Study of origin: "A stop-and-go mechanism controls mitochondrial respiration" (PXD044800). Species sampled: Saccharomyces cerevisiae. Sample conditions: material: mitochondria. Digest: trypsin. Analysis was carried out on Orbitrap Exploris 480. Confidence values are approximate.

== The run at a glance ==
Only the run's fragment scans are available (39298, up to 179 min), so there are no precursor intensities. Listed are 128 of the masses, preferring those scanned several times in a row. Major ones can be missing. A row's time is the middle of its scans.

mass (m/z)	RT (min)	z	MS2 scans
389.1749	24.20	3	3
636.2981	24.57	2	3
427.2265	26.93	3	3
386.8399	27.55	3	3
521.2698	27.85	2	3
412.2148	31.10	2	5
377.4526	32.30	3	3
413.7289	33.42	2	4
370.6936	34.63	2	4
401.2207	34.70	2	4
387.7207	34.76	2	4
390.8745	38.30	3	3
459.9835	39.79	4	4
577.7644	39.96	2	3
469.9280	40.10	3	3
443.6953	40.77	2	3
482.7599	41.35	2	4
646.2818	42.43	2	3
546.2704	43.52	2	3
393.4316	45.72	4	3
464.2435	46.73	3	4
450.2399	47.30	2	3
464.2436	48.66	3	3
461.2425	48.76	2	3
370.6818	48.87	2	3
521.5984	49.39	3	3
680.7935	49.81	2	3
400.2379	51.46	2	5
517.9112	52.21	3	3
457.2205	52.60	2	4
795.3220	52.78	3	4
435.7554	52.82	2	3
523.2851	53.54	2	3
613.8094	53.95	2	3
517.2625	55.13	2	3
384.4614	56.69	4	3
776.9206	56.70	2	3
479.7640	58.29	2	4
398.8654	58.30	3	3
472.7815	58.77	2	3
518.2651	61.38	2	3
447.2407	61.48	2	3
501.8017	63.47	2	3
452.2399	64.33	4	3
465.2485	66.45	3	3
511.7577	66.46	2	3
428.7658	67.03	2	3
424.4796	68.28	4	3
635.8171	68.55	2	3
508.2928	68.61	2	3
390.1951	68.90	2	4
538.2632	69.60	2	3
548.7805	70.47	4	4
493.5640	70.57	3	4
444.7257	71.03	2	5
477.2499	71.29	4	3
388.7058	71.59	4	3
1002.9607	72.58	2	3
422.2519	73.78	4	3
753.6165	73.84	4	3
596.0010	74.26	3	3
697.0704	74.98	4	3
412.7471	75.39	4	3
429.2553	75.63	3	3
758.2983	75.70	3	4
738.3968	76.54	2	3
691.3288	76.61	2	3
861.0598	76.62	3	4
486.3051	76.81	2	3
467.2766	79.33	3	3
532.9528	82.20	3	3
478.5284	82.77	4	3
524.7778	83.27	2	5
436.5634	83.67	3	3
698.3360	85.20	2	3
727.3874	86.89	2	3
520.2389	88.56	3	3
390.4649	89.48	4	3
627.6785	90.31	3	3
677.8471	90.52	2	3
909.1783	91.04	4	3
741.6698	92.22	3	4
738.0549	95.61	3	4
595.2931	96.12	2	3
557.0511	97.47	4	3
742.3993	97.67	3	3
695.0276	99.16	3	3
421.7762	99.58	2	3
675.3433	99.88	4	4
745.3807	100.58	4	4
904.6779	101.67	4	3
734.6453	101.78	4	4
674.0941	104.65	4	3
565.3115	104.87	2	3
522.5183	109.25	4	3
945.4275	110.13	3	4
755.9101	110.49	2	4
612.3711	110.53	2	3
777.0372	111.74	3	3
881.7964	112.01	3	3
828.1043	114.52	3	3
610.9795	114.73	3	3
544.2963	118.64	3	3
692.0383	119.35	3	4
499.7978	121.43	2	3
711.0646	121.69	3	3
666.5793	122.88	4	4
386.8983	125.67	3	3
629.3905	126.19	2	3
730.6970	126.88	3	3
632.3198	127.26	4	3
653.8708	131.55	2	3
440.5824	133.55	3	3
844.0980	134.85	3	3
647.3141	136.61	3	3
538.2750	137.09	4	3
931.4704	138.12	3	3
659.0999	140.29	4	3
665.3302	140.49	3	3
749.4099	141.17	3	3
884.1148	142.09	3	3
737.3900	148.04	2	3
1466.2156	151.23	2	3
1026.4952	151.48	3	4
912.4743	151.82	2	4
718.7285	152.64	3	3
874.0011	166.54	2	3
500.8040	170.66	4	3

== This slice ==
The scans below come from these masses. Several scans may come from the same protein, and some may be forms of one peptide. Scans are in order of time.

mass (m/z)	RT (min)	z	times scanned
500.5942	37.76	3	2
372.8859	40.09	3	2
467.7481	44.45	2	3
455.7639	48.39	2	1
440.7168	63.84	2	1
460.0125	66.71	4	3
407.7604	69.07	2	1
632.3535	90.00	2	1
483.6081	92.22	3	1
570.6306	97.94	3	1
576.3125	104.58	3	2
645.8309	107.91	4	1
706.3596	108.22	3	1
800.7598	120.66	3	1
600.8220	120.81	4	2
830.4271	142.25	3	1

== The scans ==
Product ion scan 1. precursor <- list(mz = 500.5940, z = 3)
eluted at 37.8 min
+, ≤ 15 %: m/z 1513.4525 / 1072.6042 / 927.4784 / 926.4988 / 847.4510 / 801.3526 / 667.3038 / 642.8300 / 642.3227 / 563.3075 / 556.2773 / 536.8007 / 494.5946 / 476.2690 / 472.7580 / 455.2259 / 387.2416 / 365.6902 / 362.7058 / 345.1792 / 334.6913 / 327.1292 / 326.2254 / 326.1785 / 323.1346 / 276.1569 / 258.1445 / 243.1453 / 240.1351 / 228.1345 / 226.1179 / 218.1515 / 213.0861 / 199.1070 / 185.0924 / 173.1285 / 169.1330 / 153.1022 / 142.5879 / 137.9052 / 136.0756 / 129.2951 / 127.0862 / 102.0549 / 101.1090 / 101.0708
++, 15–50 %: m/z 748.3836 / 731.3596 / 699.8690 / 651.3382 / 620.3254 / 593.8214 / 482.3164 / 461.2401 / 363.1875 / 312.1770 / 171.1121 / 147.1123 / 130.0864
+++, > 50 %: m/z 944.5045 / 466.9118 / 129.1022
Top candidate: TPDNKPVQGSISEK 0.99
Source protein: Protein MMF1, mitochondrial (MMF1, P40185)
Peak labels:
147.1123  y1+
276.1569  y2+
363.1875  y3+
476.2690  y4+
563.3075  y5+
620.3254  y6+
748.3836  y7+
847.4510  y8+
944.5045  y9+
472.7580  y9++
1072.6042  y10+
536.8007  y10++
593.8214  y11++
651.3382  y12++
699.8690  y13++
466.9118  y13+++
199.1070  b2+
556.2773  b5+
129.1022  y1-H2O+
130.0864  y1-NH3+
258.1445  y2-H2O+
345.1792  y3-H2O+
731.3596  y7-NH3+
365.6902  y7-H2O++
926.4988  y9-H2O+
927.4784  y9-NH3+
642.3227  y12-H2O++
642.8300  y12-NH3++
171.1121  a2+
494.5946  p-H2O+++
185.0924  PD-CO internal
213.0861  PD internal
228.1345  VQ internal
243.1453  NK internal
327.1292  PDN internal
455.2259  PDNK internal
101.0708  imm. Q
102.0549  imm. E

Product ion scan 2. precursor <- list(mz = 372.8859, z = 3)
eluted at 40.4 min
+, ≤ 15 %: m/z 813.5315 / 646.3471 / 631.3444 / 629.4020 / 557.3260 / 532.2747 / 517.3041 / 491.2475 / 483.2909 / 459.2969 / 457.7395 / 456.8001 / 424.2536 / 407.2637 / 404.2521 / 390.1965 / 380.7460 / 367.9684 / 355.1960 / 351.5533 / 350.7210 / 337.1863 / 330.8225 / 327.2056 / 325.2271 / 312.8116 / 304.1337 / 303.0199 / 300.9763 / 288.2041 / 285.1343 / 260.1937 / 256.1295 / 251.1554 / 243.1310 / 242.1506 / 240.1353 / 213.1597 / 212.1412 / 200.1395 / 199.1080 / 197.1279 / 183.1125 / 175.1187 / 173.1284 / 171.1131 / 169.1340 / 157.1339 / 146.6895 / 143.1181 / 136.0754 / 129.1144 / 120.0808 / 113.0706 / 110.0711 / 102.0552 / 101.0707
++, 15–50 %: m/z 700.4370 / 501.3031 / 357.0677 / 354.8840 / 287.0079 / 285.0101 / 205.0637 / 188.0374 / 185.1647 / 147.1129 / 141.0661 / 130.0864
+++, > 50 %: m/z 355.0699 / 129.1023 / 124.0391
Top candidate: GM[Oxidation]VLAKPGTVK 0.99
Source protein: Elongation factor Tu, mitochondrial (TUF1, P02992)
Peak labels:
147.1129  y1+
404.2521  y4+
501.3031  y5+
251.1554  y5++
629.4020  y6+
700.4370  y7+
350.7210  y7++
813.5315  y8+
407.2637  y8++
456.8001  y9++
205.0637  b2+
304.1337  b3+
129.1023  y1-H2O+
130.0864  y1-NH3+
483.2909  y5-H2O+
242.1506  y5-H2O++
141.0661  b2-CH4SO+
240.1353  b3-CH4SO+
424.2536  b5-CH4SO+
351.5533  p-CH4SO+++
256.1295  PGT internal
355.1960  PGTV internal

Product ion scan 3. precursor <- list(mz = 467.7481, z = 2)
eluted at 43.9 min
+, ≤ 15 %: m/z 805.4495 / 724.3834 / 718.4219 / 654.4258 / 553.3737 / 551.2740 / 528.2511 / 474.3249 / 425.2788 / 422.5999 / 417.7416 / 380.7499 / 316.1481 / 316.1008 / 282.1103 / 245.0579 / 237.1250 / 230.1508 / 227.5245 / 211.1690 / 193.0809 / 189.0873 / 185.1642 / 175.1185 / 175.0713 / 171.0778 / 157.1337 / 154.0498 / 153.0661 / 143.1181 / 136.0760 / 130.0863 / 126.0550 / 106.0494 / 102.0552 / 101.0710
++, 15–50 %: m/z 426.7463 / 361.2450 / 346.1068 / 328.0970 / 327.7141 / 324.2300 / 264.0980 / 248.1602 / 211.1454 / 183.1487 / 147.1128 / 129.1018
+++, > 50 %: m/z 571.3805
Top candidate: ESM[Oxidation]PILTK 0.99
Source protein: Cytochrome b mRNA maturase bI2 (BI2, P03873)
Peak labels:
147.1128  y1+
248.1602  y2+
361.2450  y3+
474.3249  y4+
571.3805  y5+
718.4219  y6+
805.4495  y7+
129.1018  y1-H2O+
130.0863  y1-NH3+
230.1508  y2-H2O+
553.3737  y5-H2O+
346.1068  b3-H2O+
724.3834  b7-CH4SO+
102.0552  a1+
189.0873  a2+
183.1487  PI-CO internal
211.1454  PI internal
324.2300  PIL internal
425.2788  PILT internal

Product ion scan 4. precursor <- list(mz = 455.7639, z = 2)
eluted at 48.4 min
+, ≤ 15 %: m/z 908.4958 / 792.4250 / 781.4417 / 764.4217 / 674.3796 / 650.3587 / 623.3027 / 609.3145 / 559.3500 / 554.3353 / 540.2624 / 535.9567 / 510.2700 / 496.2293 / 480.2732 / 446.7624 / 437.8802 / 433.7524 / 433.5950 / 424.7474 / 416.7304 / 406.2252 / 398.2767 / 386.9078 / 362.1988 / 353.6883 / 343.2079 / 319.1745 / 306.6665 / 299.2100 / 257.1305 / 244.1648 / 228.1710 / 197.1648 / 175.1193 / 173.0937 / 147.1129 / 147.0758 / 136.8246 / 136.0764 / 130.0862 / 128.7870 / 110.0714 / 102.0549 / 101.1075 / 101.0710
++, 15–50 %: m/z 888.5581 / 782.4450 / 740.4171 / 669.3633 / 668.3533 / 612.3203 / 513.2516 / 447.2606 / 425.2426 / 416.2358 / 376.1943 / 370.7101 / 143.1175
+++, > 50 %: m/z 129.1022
Top candidate: AVKVHGGSR 0.99
Source protein: Cytochrome b-c1 complex subunit 2, mitochondrial (QCR2, P07257)
Peak labels:
175.1193  y1+
319.1745  y3+
376.1943  y4+
513.2516  y5+
257.1305  y5++
612.3203  y6+
306.6665  y6++
740.4171  y7+
370.7101  y7++
299.2100  b3+
398.2767  b4+
496.2293  y5-NH3+
362.1988  y7-NH3++
143.1175  a2+
446.7624  p-H2O++
101.1075  imm. K
110.0714  imm. H

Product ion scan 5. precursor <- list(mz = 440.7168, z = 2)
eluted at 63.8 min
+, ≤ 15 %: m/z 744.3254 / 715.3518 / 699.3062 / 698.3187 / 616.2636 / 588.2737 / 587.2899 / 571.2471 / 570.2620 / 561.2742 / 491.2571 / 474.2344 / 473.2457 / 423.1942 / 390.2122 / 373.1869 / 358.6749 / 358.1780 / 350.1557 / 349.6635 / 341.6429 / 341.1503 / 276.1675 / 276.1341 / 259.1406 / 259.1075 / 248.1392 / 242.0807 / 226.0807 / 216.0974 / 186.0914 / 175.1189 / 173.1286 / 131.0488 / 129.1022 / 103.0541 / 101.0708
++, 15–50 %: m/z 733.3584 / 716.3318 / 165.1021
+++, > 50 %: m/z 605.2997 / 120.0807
Top candidate: FQNTNTR 0.99
Source protein: Cytochrome b-c1 complex subunit 2, mitochondrial (QCR2, P07257)
Peak labels:
175.1189  y1+
276.1675  y2+
390.2122  y3+
491.2571  y4+
605.2997  y5+
733.3584  y6+
276.1341  b2+
259.1406  y2-NH3+
373.1869  y3-NH3+
473.2457  y4-H2O+
474.2344  y4-NH3+
587.2899  y5-H2O+
588.2737  y5-NH3+
715.3518  y6-H2O+
716.3318  y6-NH3+
358.1780  y6-H2O++
259.1075  b2-NH3+
248.1392  a2+
216.0974  NT internal
101.0708  imm. Q
120.0807  imm. F

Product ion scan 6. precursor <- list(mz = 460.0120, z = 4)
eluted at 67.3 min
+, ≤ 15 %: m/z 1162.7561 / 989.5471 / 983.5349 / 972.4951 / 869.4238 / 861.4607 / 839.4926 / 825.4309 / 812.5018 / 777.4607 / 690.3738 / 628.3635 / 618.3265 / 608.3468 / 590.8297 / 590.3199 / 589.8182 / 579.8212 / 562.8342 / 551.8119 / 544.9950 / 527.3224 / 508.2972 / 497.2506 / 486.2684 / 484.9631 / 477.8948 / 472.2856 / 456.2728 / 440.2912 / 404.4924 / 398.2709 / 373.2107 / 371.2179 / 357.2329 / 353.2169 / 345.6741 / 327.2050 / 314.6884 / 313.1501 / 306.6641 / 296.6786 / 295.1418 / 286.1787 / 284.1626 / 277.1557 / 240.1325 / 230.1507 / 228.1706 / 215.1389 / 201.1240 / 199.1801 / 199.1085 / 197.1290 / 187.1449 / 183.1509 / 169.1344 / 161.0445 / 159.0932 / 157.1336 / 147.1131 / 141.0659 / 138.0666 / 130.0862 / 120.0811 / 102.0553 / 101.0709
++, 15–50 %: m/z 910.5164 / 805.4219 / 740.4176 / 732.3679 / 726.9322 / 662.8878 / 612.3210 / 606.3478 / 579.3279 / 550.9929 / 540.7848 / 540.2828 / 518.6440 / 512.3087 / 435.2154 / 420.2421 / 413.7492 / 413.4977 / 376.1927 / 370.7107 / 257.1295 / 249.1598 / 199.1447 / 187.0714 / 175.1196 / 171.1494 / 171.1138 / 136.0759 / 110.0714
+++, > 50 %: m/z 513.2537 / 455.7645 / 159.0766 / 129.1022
Relative to scan 4, this peptide measures about 926.51 Da heavier. Recurring here: that scan's y1+, y4+, y5+, y5++, y6+, y6++, y7+ and y7++.
Top candidate: DAPTKISTLAVKVHGGSR 0.99
Source protein: Cytochrome b-c1 complex subunit 2, mitochondrial (QCR2, P07257)
Peak labels:
175.1196  y1+
376.1927  y4+
513.2537  y5+
257.1295  y5++
612.3210  y6+
306.6641  y6++
740.4176  y7+
370.7107  y7++
839.4926  y8+
420.2421  y8++
910.5164  y9+
455.7645  y9++
512.3087  y10++
562.8342  y11++
606.3478  y12++
726.9322  y14++
484.9631  y14+++
777.4607  y15++
518.6440  y15+++
550.9929  y16+++
413.4977  y16++++
187.0714  b2+
662.8878  b13++
608.3468  b6-H2O+
159.0766  a2+
171.1138  AV internal
187.1449  TL-CO internal
197.1290  TL-H2O internal
199.1085  PT internal
201.1240  IS internal
215.1389  TL internal
228.1706  VK internal
230.1507  TK internal
286.1787  TLA internal
327.2050  PTK internal
373.2107  STLA internal
527.3224  PTKIS internal
628.3635  PTKIST internal
110.0714  imm. H
413.7492  y16++++ iso1

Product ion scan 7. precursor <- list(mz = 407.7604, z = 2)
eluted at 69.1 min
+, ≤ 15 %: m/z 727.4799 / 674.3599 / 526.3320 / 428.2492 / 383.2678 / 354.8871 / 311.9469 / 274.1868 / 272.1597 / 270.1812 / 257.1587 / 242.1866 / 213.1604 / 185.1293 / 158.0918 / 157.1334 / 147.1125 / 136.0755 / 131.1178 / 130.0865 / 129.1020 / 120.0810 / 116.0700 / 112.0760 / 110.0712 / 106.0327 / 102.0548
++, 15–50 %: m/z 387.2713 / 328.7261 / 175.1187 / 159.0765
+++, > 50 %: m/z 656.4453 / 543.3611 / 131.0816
Top candidate: SALK[Formyl]LVR 0.90
Source protein: Cytochrome b-c1 complex subunit 2, mitochondrial (QCR2, P07257)
Peak labels:
175.1187  y1+
274.1868  y2+
387.2713  y3+
543.3611  y4+
656.4453  y5+
328.7261  y5++
727.4799  y6+
159.0765  b2+
272.1597  b3+
428.2492  b4+
158.0918  y1-NH3+
257.1587  y2-NH3+
526.3320  y4-NH3+
131.0816  a2+
157.1334  AL-CO internal
185.1293  AL internal
213.1604  LV internal
242.1866  LK[Formyl]-CO internal
270.1812  LK[Formyl] internal
383.2678  LK[Formyl]L internal

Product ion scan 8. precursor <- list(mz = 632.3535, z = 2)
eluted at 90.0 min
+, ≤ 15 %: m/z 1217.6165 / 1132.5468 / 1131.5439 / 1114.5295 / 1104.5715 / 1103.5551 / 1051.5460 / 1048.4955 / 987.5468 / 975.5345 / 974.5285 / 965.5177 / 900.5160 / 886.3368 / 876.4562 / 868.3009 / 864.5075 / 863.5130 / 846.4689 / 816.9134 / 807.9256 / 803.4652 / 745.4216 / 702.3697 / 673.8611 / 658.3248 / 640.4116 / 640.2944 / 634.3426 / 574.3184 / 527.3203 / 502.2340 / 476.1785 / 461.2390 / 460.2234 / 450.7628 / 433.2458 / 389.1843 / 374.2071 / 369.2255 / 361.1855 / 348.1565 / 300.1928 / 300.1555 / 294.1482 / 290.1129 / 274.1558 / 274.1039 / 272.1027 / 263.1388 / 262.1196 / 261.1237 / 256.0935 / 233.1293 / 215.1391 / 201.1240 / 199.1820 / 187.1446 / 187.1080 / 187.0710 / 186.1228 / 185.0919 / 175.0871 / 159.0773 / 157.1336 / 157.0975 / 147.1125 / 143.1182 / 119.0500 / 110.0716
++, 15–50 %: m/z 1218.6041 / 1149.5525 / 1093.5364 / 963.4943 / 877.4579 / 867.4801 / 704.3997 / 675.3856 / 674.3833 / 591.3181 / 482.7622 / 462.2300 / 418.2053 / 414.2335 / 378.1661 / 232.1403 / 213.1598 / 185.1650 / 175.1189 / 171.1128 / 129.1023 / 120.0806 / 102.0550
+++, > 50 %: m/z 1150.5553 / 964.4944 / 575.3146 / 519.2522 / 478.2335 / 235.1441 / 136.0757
Top candidate: IVSPYIIPSM[Oxidation]K 0.99
Source protein: Cytochrome b mRNA maturase bI2 (BI2, P03873)
Peak labels:
147.1125  y1+
294.1482  y2+
478.2335  y4+
591.3181  y5+
704.3997  y6+
482.7622  y8++
1051.5460  y9+
213.1598  b2+
300.1928  b3+
129.1023  y1-H2O+
414.2335  y4-CH4SO+
460.2234  y4-H2O+
527.3203  y5-CH4SO+
803.4652  y7-CH4SO+
900.5160  y8-CH4SO+
450.7628  y8-CH4SO++
987.5468  y9-CH4SO+
185.1650  a2+
348.1565  SPY internal
374.2071  PYI internal
461.2390  SPYI internal
136.0757  imm. Y

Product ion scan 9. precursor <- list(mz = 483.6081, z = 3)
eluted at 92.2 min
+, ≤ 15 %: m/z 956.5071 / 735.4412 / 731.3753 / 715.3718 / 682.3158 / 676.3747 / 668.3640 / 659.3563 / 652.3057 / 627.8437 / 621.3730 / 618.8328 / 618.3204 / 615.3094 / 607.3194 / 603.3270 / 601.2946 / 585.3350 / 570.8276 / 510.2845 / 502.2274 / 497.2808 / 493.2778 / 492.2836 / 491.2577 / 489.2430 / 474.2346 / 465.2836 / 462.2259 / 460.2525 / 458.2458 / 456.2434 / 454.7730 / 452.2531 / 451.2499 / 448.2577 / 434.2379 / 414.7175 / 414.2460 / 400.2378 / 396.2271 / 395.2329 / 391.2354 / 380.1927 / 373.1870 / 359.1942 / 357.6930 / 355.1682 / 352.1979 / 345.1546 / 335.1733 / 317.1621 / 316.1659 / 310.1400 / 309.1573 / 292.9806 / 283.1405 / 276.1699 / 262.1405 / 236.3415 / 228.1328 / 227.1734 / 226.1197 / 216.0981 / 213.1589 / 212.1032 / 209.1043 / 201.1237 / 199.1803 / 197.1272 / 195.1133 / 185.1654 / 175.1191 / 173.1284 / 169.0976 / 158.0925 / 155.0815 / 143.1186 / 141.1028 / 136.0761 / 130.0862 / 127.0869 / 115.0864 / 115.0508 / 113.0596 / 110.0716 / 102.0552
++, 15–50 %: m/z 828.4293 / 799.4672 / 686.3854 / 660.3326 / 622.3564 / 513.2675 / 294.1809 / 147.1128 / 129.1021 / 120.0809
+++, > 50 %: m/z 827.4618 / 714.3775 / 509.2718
Top candidate: LVRESELLGGTFK 0.99
Source protein: Cytochrome b-c1 complex subunit 2, mitochondrial (QCR2, P07257)
Peak labels:
147.1128  y1+
294.1809  y2+
395.2329  y3+
452.2531  y4+
509.2718  y5+
622.3564  y6+
735.4412  y7+
618.8328  y11++
668.3640  y12++
213.1589  b2+
585.3350  b5+
714.3775  b6+
357.6930  b6++
827.4618  b7+
129.1021  y1-H2O+
130.0862  y1-NH3+
276.1699  y2-H2O+
434.2379  y4-H2O+
491.2577  y5-H2O+
659.3563  y12-H2O++
185.1654  a2+
686.3854  a6+
799.4672  a7+
115.0508  GG internal
199.1803  LL-CO internal
216.0981  GGT internal
227.1734  LL internal
228.1328  LGG internal
502.2274  RESE internal
102.0552  imm. E
120.0809  imm. F

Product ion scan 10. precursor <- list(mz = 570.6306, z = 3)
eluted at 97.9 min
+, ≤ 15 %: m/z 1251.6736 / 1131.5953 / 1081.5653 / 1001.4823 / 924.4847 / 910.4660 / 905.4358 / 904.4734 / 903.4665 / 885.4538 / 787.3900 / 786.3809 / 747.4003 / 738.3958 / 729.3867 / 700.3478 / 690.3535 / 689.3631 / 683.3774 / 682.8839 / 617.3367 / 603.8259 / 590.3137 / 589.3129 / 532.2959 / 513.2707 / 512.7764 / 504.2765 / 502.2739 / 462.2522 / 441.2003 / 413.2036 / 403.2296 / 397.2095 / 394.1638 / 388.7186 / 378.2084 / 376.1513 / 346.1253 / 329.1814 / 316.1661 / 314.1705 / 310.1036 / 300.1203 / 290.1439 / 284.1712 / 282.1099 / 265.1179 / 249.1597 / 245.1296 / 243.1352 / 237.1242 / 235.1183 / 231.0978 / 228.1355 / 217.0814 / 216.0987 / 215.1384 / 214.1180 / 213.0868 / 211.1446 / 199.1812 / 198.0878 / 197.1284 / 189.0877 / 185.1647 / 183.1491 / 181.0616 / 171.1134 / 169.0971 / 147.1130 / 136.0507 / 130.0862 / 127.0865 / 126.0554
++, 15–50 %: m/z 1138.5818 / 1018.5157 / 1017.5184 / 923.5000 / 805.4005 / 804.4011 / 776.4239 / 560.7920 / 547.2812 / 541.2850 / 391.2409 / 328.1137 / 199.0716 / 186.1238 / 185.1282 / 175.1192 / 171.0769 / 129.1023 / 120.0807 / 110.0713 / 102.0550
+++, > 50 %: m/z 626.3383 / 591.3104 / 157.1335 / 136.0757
Top candidate: ESELLGGTFK[Carbamidomethyl]STLDR 0.90
Source protein: Cytochrome b-c1 complex subunit 2, mitochondrial (QCR2, P07257)
Peak labels:
175.1192  y1+
290.1439  y2+
403.2296  y3+
504.2765  y4+
591.3104  y5+
776.4239  y6+
388.7186  y6++
923.5000  y7+
462.2522  y7++
512.7764  y8++
1081.5653  y9+
541.2850  y9++
1138.5818  y10+
1251.6736  y11+
626.3383  y11++
682.8839  y12++
747.4003  y13++
217.0814  b2+
346.1253  b3+
787.3900  b8+
560.7920  y10-H2O++
617.3367  y11-H2O++
738.3958  y13-H2O++
199.0716  b2-H2O+
328.1137  b3-H2O+
441.2003  b4-H2O+
102.0550  a1+
189.0877  a2+
171.1134  LG internal
197.1284  TL-H2O internal
198.0878  GGT-H2O internal
215.1384  TL internal
216.0987  GGT internal
228.1355  LGG internal
243.1352  EL internal
329.1814  LGGT internal
120.0807  imm. F

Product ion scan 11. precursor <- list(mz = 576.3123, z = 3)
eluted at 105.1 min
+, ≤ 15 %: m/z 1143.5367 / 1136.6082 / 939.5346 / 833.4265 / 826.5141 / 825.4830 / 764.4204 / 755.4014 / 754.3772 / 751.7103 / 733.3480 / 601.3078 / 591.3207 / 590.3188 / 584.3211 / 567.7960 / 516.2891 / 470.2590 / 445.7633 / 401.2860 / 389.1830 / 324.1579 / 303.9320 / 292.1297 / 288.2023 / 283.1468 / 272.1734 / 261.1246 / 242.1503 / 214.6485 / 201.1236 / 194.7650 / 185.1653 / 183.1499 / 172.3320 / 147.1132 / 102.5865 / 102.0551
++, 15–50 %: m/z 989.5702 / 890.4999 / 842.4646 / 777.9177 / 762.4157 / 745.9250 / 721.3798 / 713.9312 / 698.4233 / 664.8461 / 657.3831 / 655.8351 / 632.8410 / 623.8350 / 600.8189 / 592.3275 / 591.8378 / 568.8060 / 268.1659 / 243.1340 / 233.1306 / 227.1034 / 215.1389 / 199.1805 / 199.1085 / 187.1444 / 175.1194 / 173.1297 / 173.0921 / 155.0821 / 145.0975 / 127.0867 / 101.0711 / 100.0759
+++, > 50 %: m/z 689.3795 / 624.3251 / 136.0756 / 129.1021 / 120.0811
Top candidate: ATLLQM[Oxidation]YKDM[Oxidation]VIIR 0.99
Source protein: Pyruvate dehydrogenase E1 component subunit alpha, mitochondrial (PDA1, P16387)
Peak labels:
175.1194  y1+
288.2023  y2+
401.2860  y3+
762.4157  y6+
890.4999  y7+
445.7633  y7++
600.8189  y9++
664.8461  y10++
721.3798  y11++
777.9177  y12++
173.0921  b2+
698.4233  y6-CH4SO+
826.5141  y7-CH4SO+
989.5702  y8-CH4SO+
1136.6082  y9-CH4SO+
568.8060  y9-CH4SO++
632.8410  y10-CH4SO++
655.8351  y10-H2O++
689.3795  y11-CH4SO++
745.9250  y12-CH4SO++
155.0821  b2-H2O+
268.1659  b3-H2O+
145.0975  a2+
389.1830  LQM[Oxidation] internal
101.0711  imm. Q
136.0756  imm. Y

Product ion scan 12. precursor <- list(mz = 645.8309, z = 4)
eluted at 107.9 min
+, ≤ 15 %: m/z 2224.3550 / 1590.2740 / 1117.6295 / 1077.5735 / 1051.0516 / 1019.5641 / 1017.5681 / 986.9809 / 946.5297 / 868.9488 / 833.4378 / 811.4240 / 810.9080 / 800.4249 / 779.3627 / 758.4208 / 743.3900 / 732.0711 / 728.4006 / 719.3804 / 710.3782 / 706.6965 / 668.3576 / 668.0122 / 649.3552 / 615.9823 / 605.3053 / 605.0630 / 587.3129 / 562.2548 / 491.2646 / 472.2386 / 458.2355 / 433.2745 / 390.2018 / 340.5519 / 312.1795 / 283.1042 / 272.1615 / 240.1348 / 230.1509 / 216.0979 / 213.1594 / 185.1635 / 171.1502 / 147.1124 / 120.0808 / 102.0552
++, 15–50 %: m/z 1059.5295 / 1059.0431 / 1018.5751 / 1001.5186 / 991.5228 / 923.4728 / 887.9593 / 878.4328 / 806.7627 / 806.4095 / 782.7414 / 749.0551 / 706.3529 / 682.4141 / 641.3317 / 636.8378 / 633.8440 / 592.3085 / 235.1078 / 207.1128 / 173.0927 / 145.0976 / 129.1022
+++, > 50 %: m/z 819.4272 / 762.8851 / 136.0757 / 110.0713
Against scan 5, this peptide measures about 1699.88 Da heavier. The peaks in common include that scan's y3+, y4+ and y5+.
Top candidate: YATKDGVAHLLNRFNFQNTNTR 0.99
Source protein: Cytochrome b-c1 complex subunit 2, mitochondrial (QCR2, P07257)
Peak labels:
390.2018  y3+
491.2646  y4+
605.3053  y5+
706.3529  y11++
762.8851  y12++
819.4272  y13++
887.9593  y14++
592.3085  y14+++
923.4728  y15++
615.9823  y15+++
1001.5186  y17++
668.0122  y17+++
1059.0431  y18++
749.0551  y19+++
782.7414  y20+++
605.0630  y21++++
235.1078  b2+
806.4095  b8+
472.2386  b9++
810.9080  y13-NH3++
562.2548  b5-NH3+
207.1128  a2+
641.3317  p-H2O++++
145.0976  AT-CO internal
173.0927  AT internal
216.0979  NT internal
230.1509  TK internal
110.0713  imm. H
120.0808  imm. F
136.0757  imm. Y

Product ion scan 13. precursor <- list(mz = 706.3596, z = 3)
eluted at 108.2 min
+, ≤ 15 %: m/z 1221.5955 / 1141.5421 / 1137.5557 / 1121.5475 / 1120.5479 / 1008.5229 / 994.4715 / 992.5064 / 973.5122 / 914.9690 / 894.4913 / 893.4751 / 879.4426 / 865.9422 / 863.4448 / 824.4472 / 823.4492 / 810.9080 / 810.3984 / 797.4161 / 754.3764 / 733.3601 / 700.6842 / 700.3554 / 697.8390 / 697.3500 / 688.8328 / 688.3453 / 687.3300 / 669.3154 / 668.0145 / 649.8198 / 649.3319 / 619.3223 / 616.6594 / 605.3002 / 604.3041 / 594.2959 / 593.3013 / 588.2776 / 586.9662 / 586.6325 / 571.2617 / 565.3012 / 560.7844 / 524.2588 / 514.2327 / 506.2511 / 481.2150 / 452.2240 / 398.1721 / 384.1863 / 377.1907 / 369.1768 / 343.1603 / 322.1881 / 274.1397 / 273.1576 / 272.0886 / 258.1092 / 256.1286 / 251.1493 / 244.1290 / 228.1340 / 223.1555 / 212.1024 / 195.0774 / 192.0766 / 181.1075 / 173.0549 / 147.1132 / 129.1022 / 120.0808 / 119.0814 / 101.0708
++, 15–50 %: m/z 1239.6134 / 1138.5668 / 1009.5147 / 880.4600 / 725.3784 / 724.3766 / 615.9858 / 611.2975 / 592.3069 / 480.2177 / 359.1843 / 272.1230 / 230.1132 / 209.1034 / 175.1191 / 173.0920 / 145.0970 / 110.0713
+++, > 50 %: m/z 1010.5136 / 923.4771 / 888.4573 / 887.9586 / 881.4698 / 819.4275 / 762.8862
Relative to scan 12, the neutral mass is about 463.24 Da lighter. Recurring here: scan 12's y5+, y12++, y13++, y14++, y15++, y15+++ and y17+++.
Top candidate: DGVAHLLNRFNFQNTNTR 0.99
Source protein: Cytochrome b-c1 complex subunit 2, mitochondrial (QCR2, P07257)
Peak labels:
175.1191  y1+
605.3002  y5+
733.3601  y6+
994.4715  y8+
1141.5421  y9+
571.2617  y9++
649.3319  y10++
762.8862  y12++
819.4275  y13++
887.9586  y14++
923.4771  y15++
615.9858  y15+++
668.0145  y17+++
173.0549  b2+
272.1230  b3+
343.1603  b4+
480.2177  b5+
593.3013  b6+
619.3223  b11++
588.2776  y5-NH3+
697.3500  y11-H2O++
697.8390  y11-NH3++
754.3764  y12-NH3++
810.9080  y13-NH3++
879.4426  y14-NH3++
914.9690  y15-NH3++
992.5064  y17-H2O++
244.1290  a3+
452.2240  a5+
700.3554  p-H2O+++
700.6842  p-NH3+++
228.1340  GVA internal
322.1881  AHL internal
101.0708  imm. Q
110.0713  imm. H
120.0808  imm. F
888.4573  y14++ iso1

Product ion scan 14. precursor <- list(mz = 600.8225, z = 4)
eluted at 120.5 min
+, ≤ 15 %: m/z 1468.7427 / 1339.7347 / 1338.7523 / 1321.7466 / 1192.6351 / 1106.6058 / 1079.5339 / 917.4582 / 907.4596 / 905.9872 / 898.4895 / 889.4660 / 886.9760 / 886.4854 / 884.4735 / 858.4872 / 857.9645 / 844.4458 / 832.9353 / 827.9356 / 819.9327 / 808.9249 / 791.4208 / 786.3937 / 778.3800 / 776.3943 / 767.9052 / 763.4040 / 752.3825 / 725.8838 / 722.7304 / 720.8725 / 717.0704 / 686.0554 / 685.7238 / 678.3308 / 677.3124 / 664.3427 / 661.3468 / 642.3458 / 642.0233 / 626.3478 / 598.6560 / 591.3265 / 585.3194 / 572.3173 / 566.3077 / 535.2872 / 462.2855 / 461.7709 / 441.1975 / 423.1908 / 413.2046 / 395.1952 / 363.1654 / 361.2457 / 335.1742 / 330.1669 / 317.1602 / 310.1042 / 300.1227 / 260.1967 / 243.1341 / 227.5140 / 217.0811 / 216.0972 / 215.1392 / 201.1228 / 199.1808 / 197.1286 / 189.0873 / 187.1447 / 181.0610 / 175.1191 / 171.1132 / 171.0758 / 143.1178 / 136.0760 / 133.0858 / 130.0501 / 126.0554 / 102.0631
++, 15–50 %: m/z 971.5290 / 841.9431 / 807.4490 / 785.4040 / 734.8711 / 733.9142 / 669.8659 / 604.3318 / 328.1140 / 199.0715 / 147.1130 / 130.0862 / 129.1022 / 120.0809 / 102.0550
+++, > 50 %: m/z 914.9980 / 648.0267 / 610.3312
Relative to scan 10, this peptide measures about 690.39 Da heavier. Shared peaks include that scan's b2+. Shifted by that mass, divided by the ion's charge: scan 10's y6++ to 733.9142 (y12++ here), y7++ to 807.4490 (y13++ here), y8++ to 857.9645 (y14++ here), y9++ to 886.4854 (y15++ here), y11++ to 971.5290 (y17++ here).
Top candidate: ESELLGGTFKSTLDREYITLK 0.99
Source protein: Cytochrome b-c1 complex subunit 2, mitochondrial (QCR2, P07257)
Peak labels:
147.1130  y1+
260.1967  y2+
361.2457  y3+
461.7709  y7++
626.3478  y10++
669.8659  y11++
733.9142  y12++
807.4490  y13++
857.9645  y14++
572.3173  y14+++
886.4854  y15++
591.3265  y15+++
914.9980  y16++
610.3312  y16+++
971.5290  y17++
648.0267  y17+++
685.7238  y18+++
217.0811  b2+
129.1022  y1-H2O+
130.0862  y1-NH3+
661.3468  y11-NH3++
905.9872  y16-H2O++
199.0715  b2-H2O+
328.1140  b3-H2O+
441.1975  b4-H2O+
808.9249  b15-H2O++
102.0550  a1+
189.0873  a2+
143.1178  LG-CO internal
171.1132  LG internal
187.1447  TL-CO internal
197.1286  TL-H2O internal
215.1392  TL internal
216.0972  GGT internal
243.1341  EL internal
330.1669  SEL internal
363.1654  GGTF internal
120.0809  imm. F
136.0760  imm. Y
686.0554  y18+++ iso1

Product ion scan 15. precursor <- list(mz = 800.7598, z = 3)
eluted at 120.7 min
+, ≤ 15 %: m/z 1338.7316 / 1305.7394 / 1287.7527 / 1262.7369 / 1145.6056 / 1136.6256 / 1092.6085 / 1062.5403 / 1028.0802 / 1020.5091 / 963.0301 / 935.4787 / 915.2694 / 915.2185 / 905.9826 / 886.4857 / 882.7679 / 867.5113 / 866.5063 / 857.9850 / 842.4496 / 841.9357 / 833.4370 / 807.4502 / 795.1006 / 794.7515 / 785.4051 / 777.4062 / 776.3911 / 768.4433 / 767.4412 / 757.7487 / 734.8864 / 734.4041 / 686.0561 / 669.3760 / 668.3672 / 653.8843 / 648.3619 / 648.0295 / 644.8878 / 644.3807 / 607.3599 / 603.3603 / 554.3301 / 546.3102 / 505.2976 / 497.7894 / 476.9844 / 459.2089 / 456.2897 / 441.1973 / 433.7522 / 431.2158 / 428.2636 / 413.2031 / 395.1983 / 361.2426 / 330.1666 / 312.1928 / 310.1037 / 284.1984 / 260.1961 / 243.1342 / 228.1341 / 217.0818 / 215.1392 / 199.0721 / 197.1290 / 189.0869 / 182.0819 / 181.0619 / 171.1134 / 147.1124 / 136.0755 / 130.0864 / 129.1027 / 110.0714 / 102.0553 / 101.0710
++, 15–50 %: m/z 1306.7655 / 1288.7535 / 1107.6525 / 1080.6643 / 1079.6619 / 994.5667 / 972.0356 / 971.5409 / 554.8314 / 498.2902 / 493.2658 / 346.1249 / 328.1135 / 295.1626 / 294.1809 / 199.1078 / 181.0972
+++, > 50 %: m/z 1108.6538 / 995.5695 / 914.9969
Same neutral mass as scan 14, at another charge and at about the same time. The peaks in common include scan 14's b2+, y1+, y2+, y3+, y13++, y15++, y16++ and y17++.
Top candidate: ESELLGGTFKSTLDREYITLK 0.99
Source protein: Cytochrome b-c1 complex subunit 2, mitochondrial (QCR2, P07257)
Peak labels:
147.1124  y1+
260.1961  y2+
361.2426  y3+
1338.7316  y11+
807.4502  y13++
857.9850  y14++
886.4857  y15++
914.9969  y16++
971.5409  y17++
1028.0802  y18++
1092.6085  y19++
757.7487  y20+++
217.0818  b2+
346.1249  b3+
459.2089  b4+
1062.5403  b10+
1020.5091  b18++
129.1027  y1-H2O+
130.0864  y1-NH3+
905.9826  y16-H2O++
963.0301  y17-NH3++
199.0721  b2-H2O+
328.1135  b3-H2O+
441.1973  b4-H2O+
102.0553  a1+
189.0869  a2+
431.2158  a4+
794.7515  p-H2O+++
228.1341  LGG internal
284.1984  LLG internal
330.1666  SEL internal
136.0755  imm. Y
972.0356  y17++ iso1

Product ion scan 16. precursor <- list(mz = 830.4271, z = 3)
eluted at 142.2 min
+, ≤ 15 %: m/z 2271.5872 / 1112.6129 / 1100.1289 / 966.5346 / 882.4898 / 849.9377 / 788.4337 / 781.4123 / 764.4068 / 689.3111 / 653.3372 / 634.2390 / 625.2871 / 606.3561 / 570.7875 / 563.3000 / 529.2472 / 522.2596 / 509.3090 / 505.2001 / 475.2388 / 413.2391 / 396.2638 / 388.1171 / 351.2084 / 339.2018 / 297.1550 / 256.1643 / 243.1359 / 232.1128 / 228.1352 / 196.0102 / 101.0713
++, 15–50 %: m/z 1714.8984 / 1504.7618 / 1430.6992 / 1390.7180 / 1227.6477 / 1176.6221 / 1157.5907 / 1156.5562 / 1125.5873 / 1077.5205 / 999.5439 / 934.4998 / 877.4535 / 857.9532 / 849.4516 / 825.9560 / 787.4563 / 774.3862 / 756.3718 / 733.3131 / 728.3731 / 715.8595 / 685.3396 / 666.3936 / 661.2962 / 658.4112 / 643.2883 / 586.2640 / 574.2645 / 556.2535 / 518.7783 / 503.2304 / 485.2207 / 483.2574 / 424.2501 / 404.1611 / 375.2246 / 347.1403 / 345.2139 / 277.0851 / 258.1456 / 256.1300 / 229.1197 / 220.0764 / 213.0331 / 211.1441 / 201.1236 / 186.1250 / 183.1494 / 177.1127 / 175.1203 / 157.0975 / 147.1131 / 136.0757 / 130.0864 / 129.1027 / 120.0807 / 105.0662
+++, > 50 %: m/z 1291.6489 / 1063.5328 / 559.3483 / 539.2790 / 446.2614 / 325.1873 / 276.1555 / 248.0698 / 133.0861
Top candidate: SC[Carbamidomethyl]VGVASLPLNVDLEM[Oxidation]EVIAVEK picked at isotope +1 0.90
Source protein: Protein MMF1, mitochondrial (MMF1, P40185)
Peak labels:
147.1131  y1+
276.1555  y2+
375.2246  y3+
446.2614  y4+
559.3483  y5+
658.4112  y6+
787.4563  y7+
934.4998  y8+
1063.5328  y9+
1176.6221  y10+
1291.6489  y11+
1390.7180  y12+
1504.7618  y13+
1714.8984  y15+
857.9532  y15++
248.0698  b2+
347.1403  b3+
404.1611  b4+
503.2304  b5+
574.2645  b6+
661.2962  b7+
774.3862  b8+
129.1027  y1-H2O+
130.0864  y1-NH3+
258.1456  y2-H2O+
999.5439  y9-CH4SO+
1227.6477  y11-CH4SO+
825.9560  y15-CH4SO++
849.4516  y15-NH3++
485.2207  b5-H2O+
556.2535  b6-H2O+
643.2883  b7-H2O+
756.3718  b8-H2O+
220.0764  a2+
157.0975  VG internal
183.1494  LP-CO internal
201.1236  SL internal
211.1441  LP internal
228.1352  LN internal
229.1197  DL internal
243.1359  LE internal
256.1643  VGV internal
277.0851  EM[Oxidation] internal
325.1873  PLN internal
413.2391  EVIA internal
505.2001  DLEM[Oxidation] internal

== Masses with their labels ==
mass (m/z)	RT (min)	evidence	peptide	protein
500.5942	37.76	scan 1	TPDNKPVQGSISEK	MMF1
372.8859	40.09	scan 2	GM[Oxidation]VLAKPGTVK	TUF1
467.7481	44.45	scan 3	ESM[Oxidation]PILTK	BI2
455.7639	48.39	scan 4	AVKVHGGSR	QCR2
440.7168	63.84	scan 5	FQNTNTR	QCR2
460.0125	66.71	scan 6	DAPTKISTLAVKVHGGSR	QCR2
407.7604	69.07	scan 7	SALK[Formyl]LVR	QCR2
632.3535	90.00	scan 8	IVSPYIIPSM[Oxidation]K	BI2
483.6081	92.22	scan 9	LVRESELLGGTFK	QCR2
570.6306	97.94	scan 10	ESELLGGTFK[Carbamidomethyl]STLDR	QCR2
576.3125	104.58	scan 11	ATLLQM[Oxidation]YKDM[Oxidation]VIIR	PDA1
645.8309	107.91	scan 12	YATKDGVAHLLNRFNFQNTNTR	QCR2
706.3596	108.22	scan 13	DGVAHLLNRFNFQNTNTR	QCR2
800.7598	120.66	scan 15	ESELLGGTFKSTLDREYITLK	QCR2
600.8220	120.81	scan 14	ESELLGGTFKSTLDREYITLK	QCR2
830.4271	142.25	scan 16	SC[Carbamidomethyl]VGVASLPLNVDLEM[Oxidation]EVIAVEK picked at isotope +1	MMF1

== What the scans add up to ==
- Scans 1 and 16: 2 peptides of Protein MMF1, mitochondrial (MMF1, P40185). These scans cover residues 55-68 and 122-144 of its 145 residues.
- Scans 3 and 8: 2 peptides of Cytochrome b mRNA maturase bI2 (BI2, P03873). These scans cover residues 398-416 of its 423 residues.
- Scans 4, 5, 6, 7, 9, 10, 12, 13, 14 and 15: 9 peptides of Cytochrome b-c1 complex subunit 2, mitochondrial (QCR2, P07257). These scans cover residues 23-90 of its 368 residues.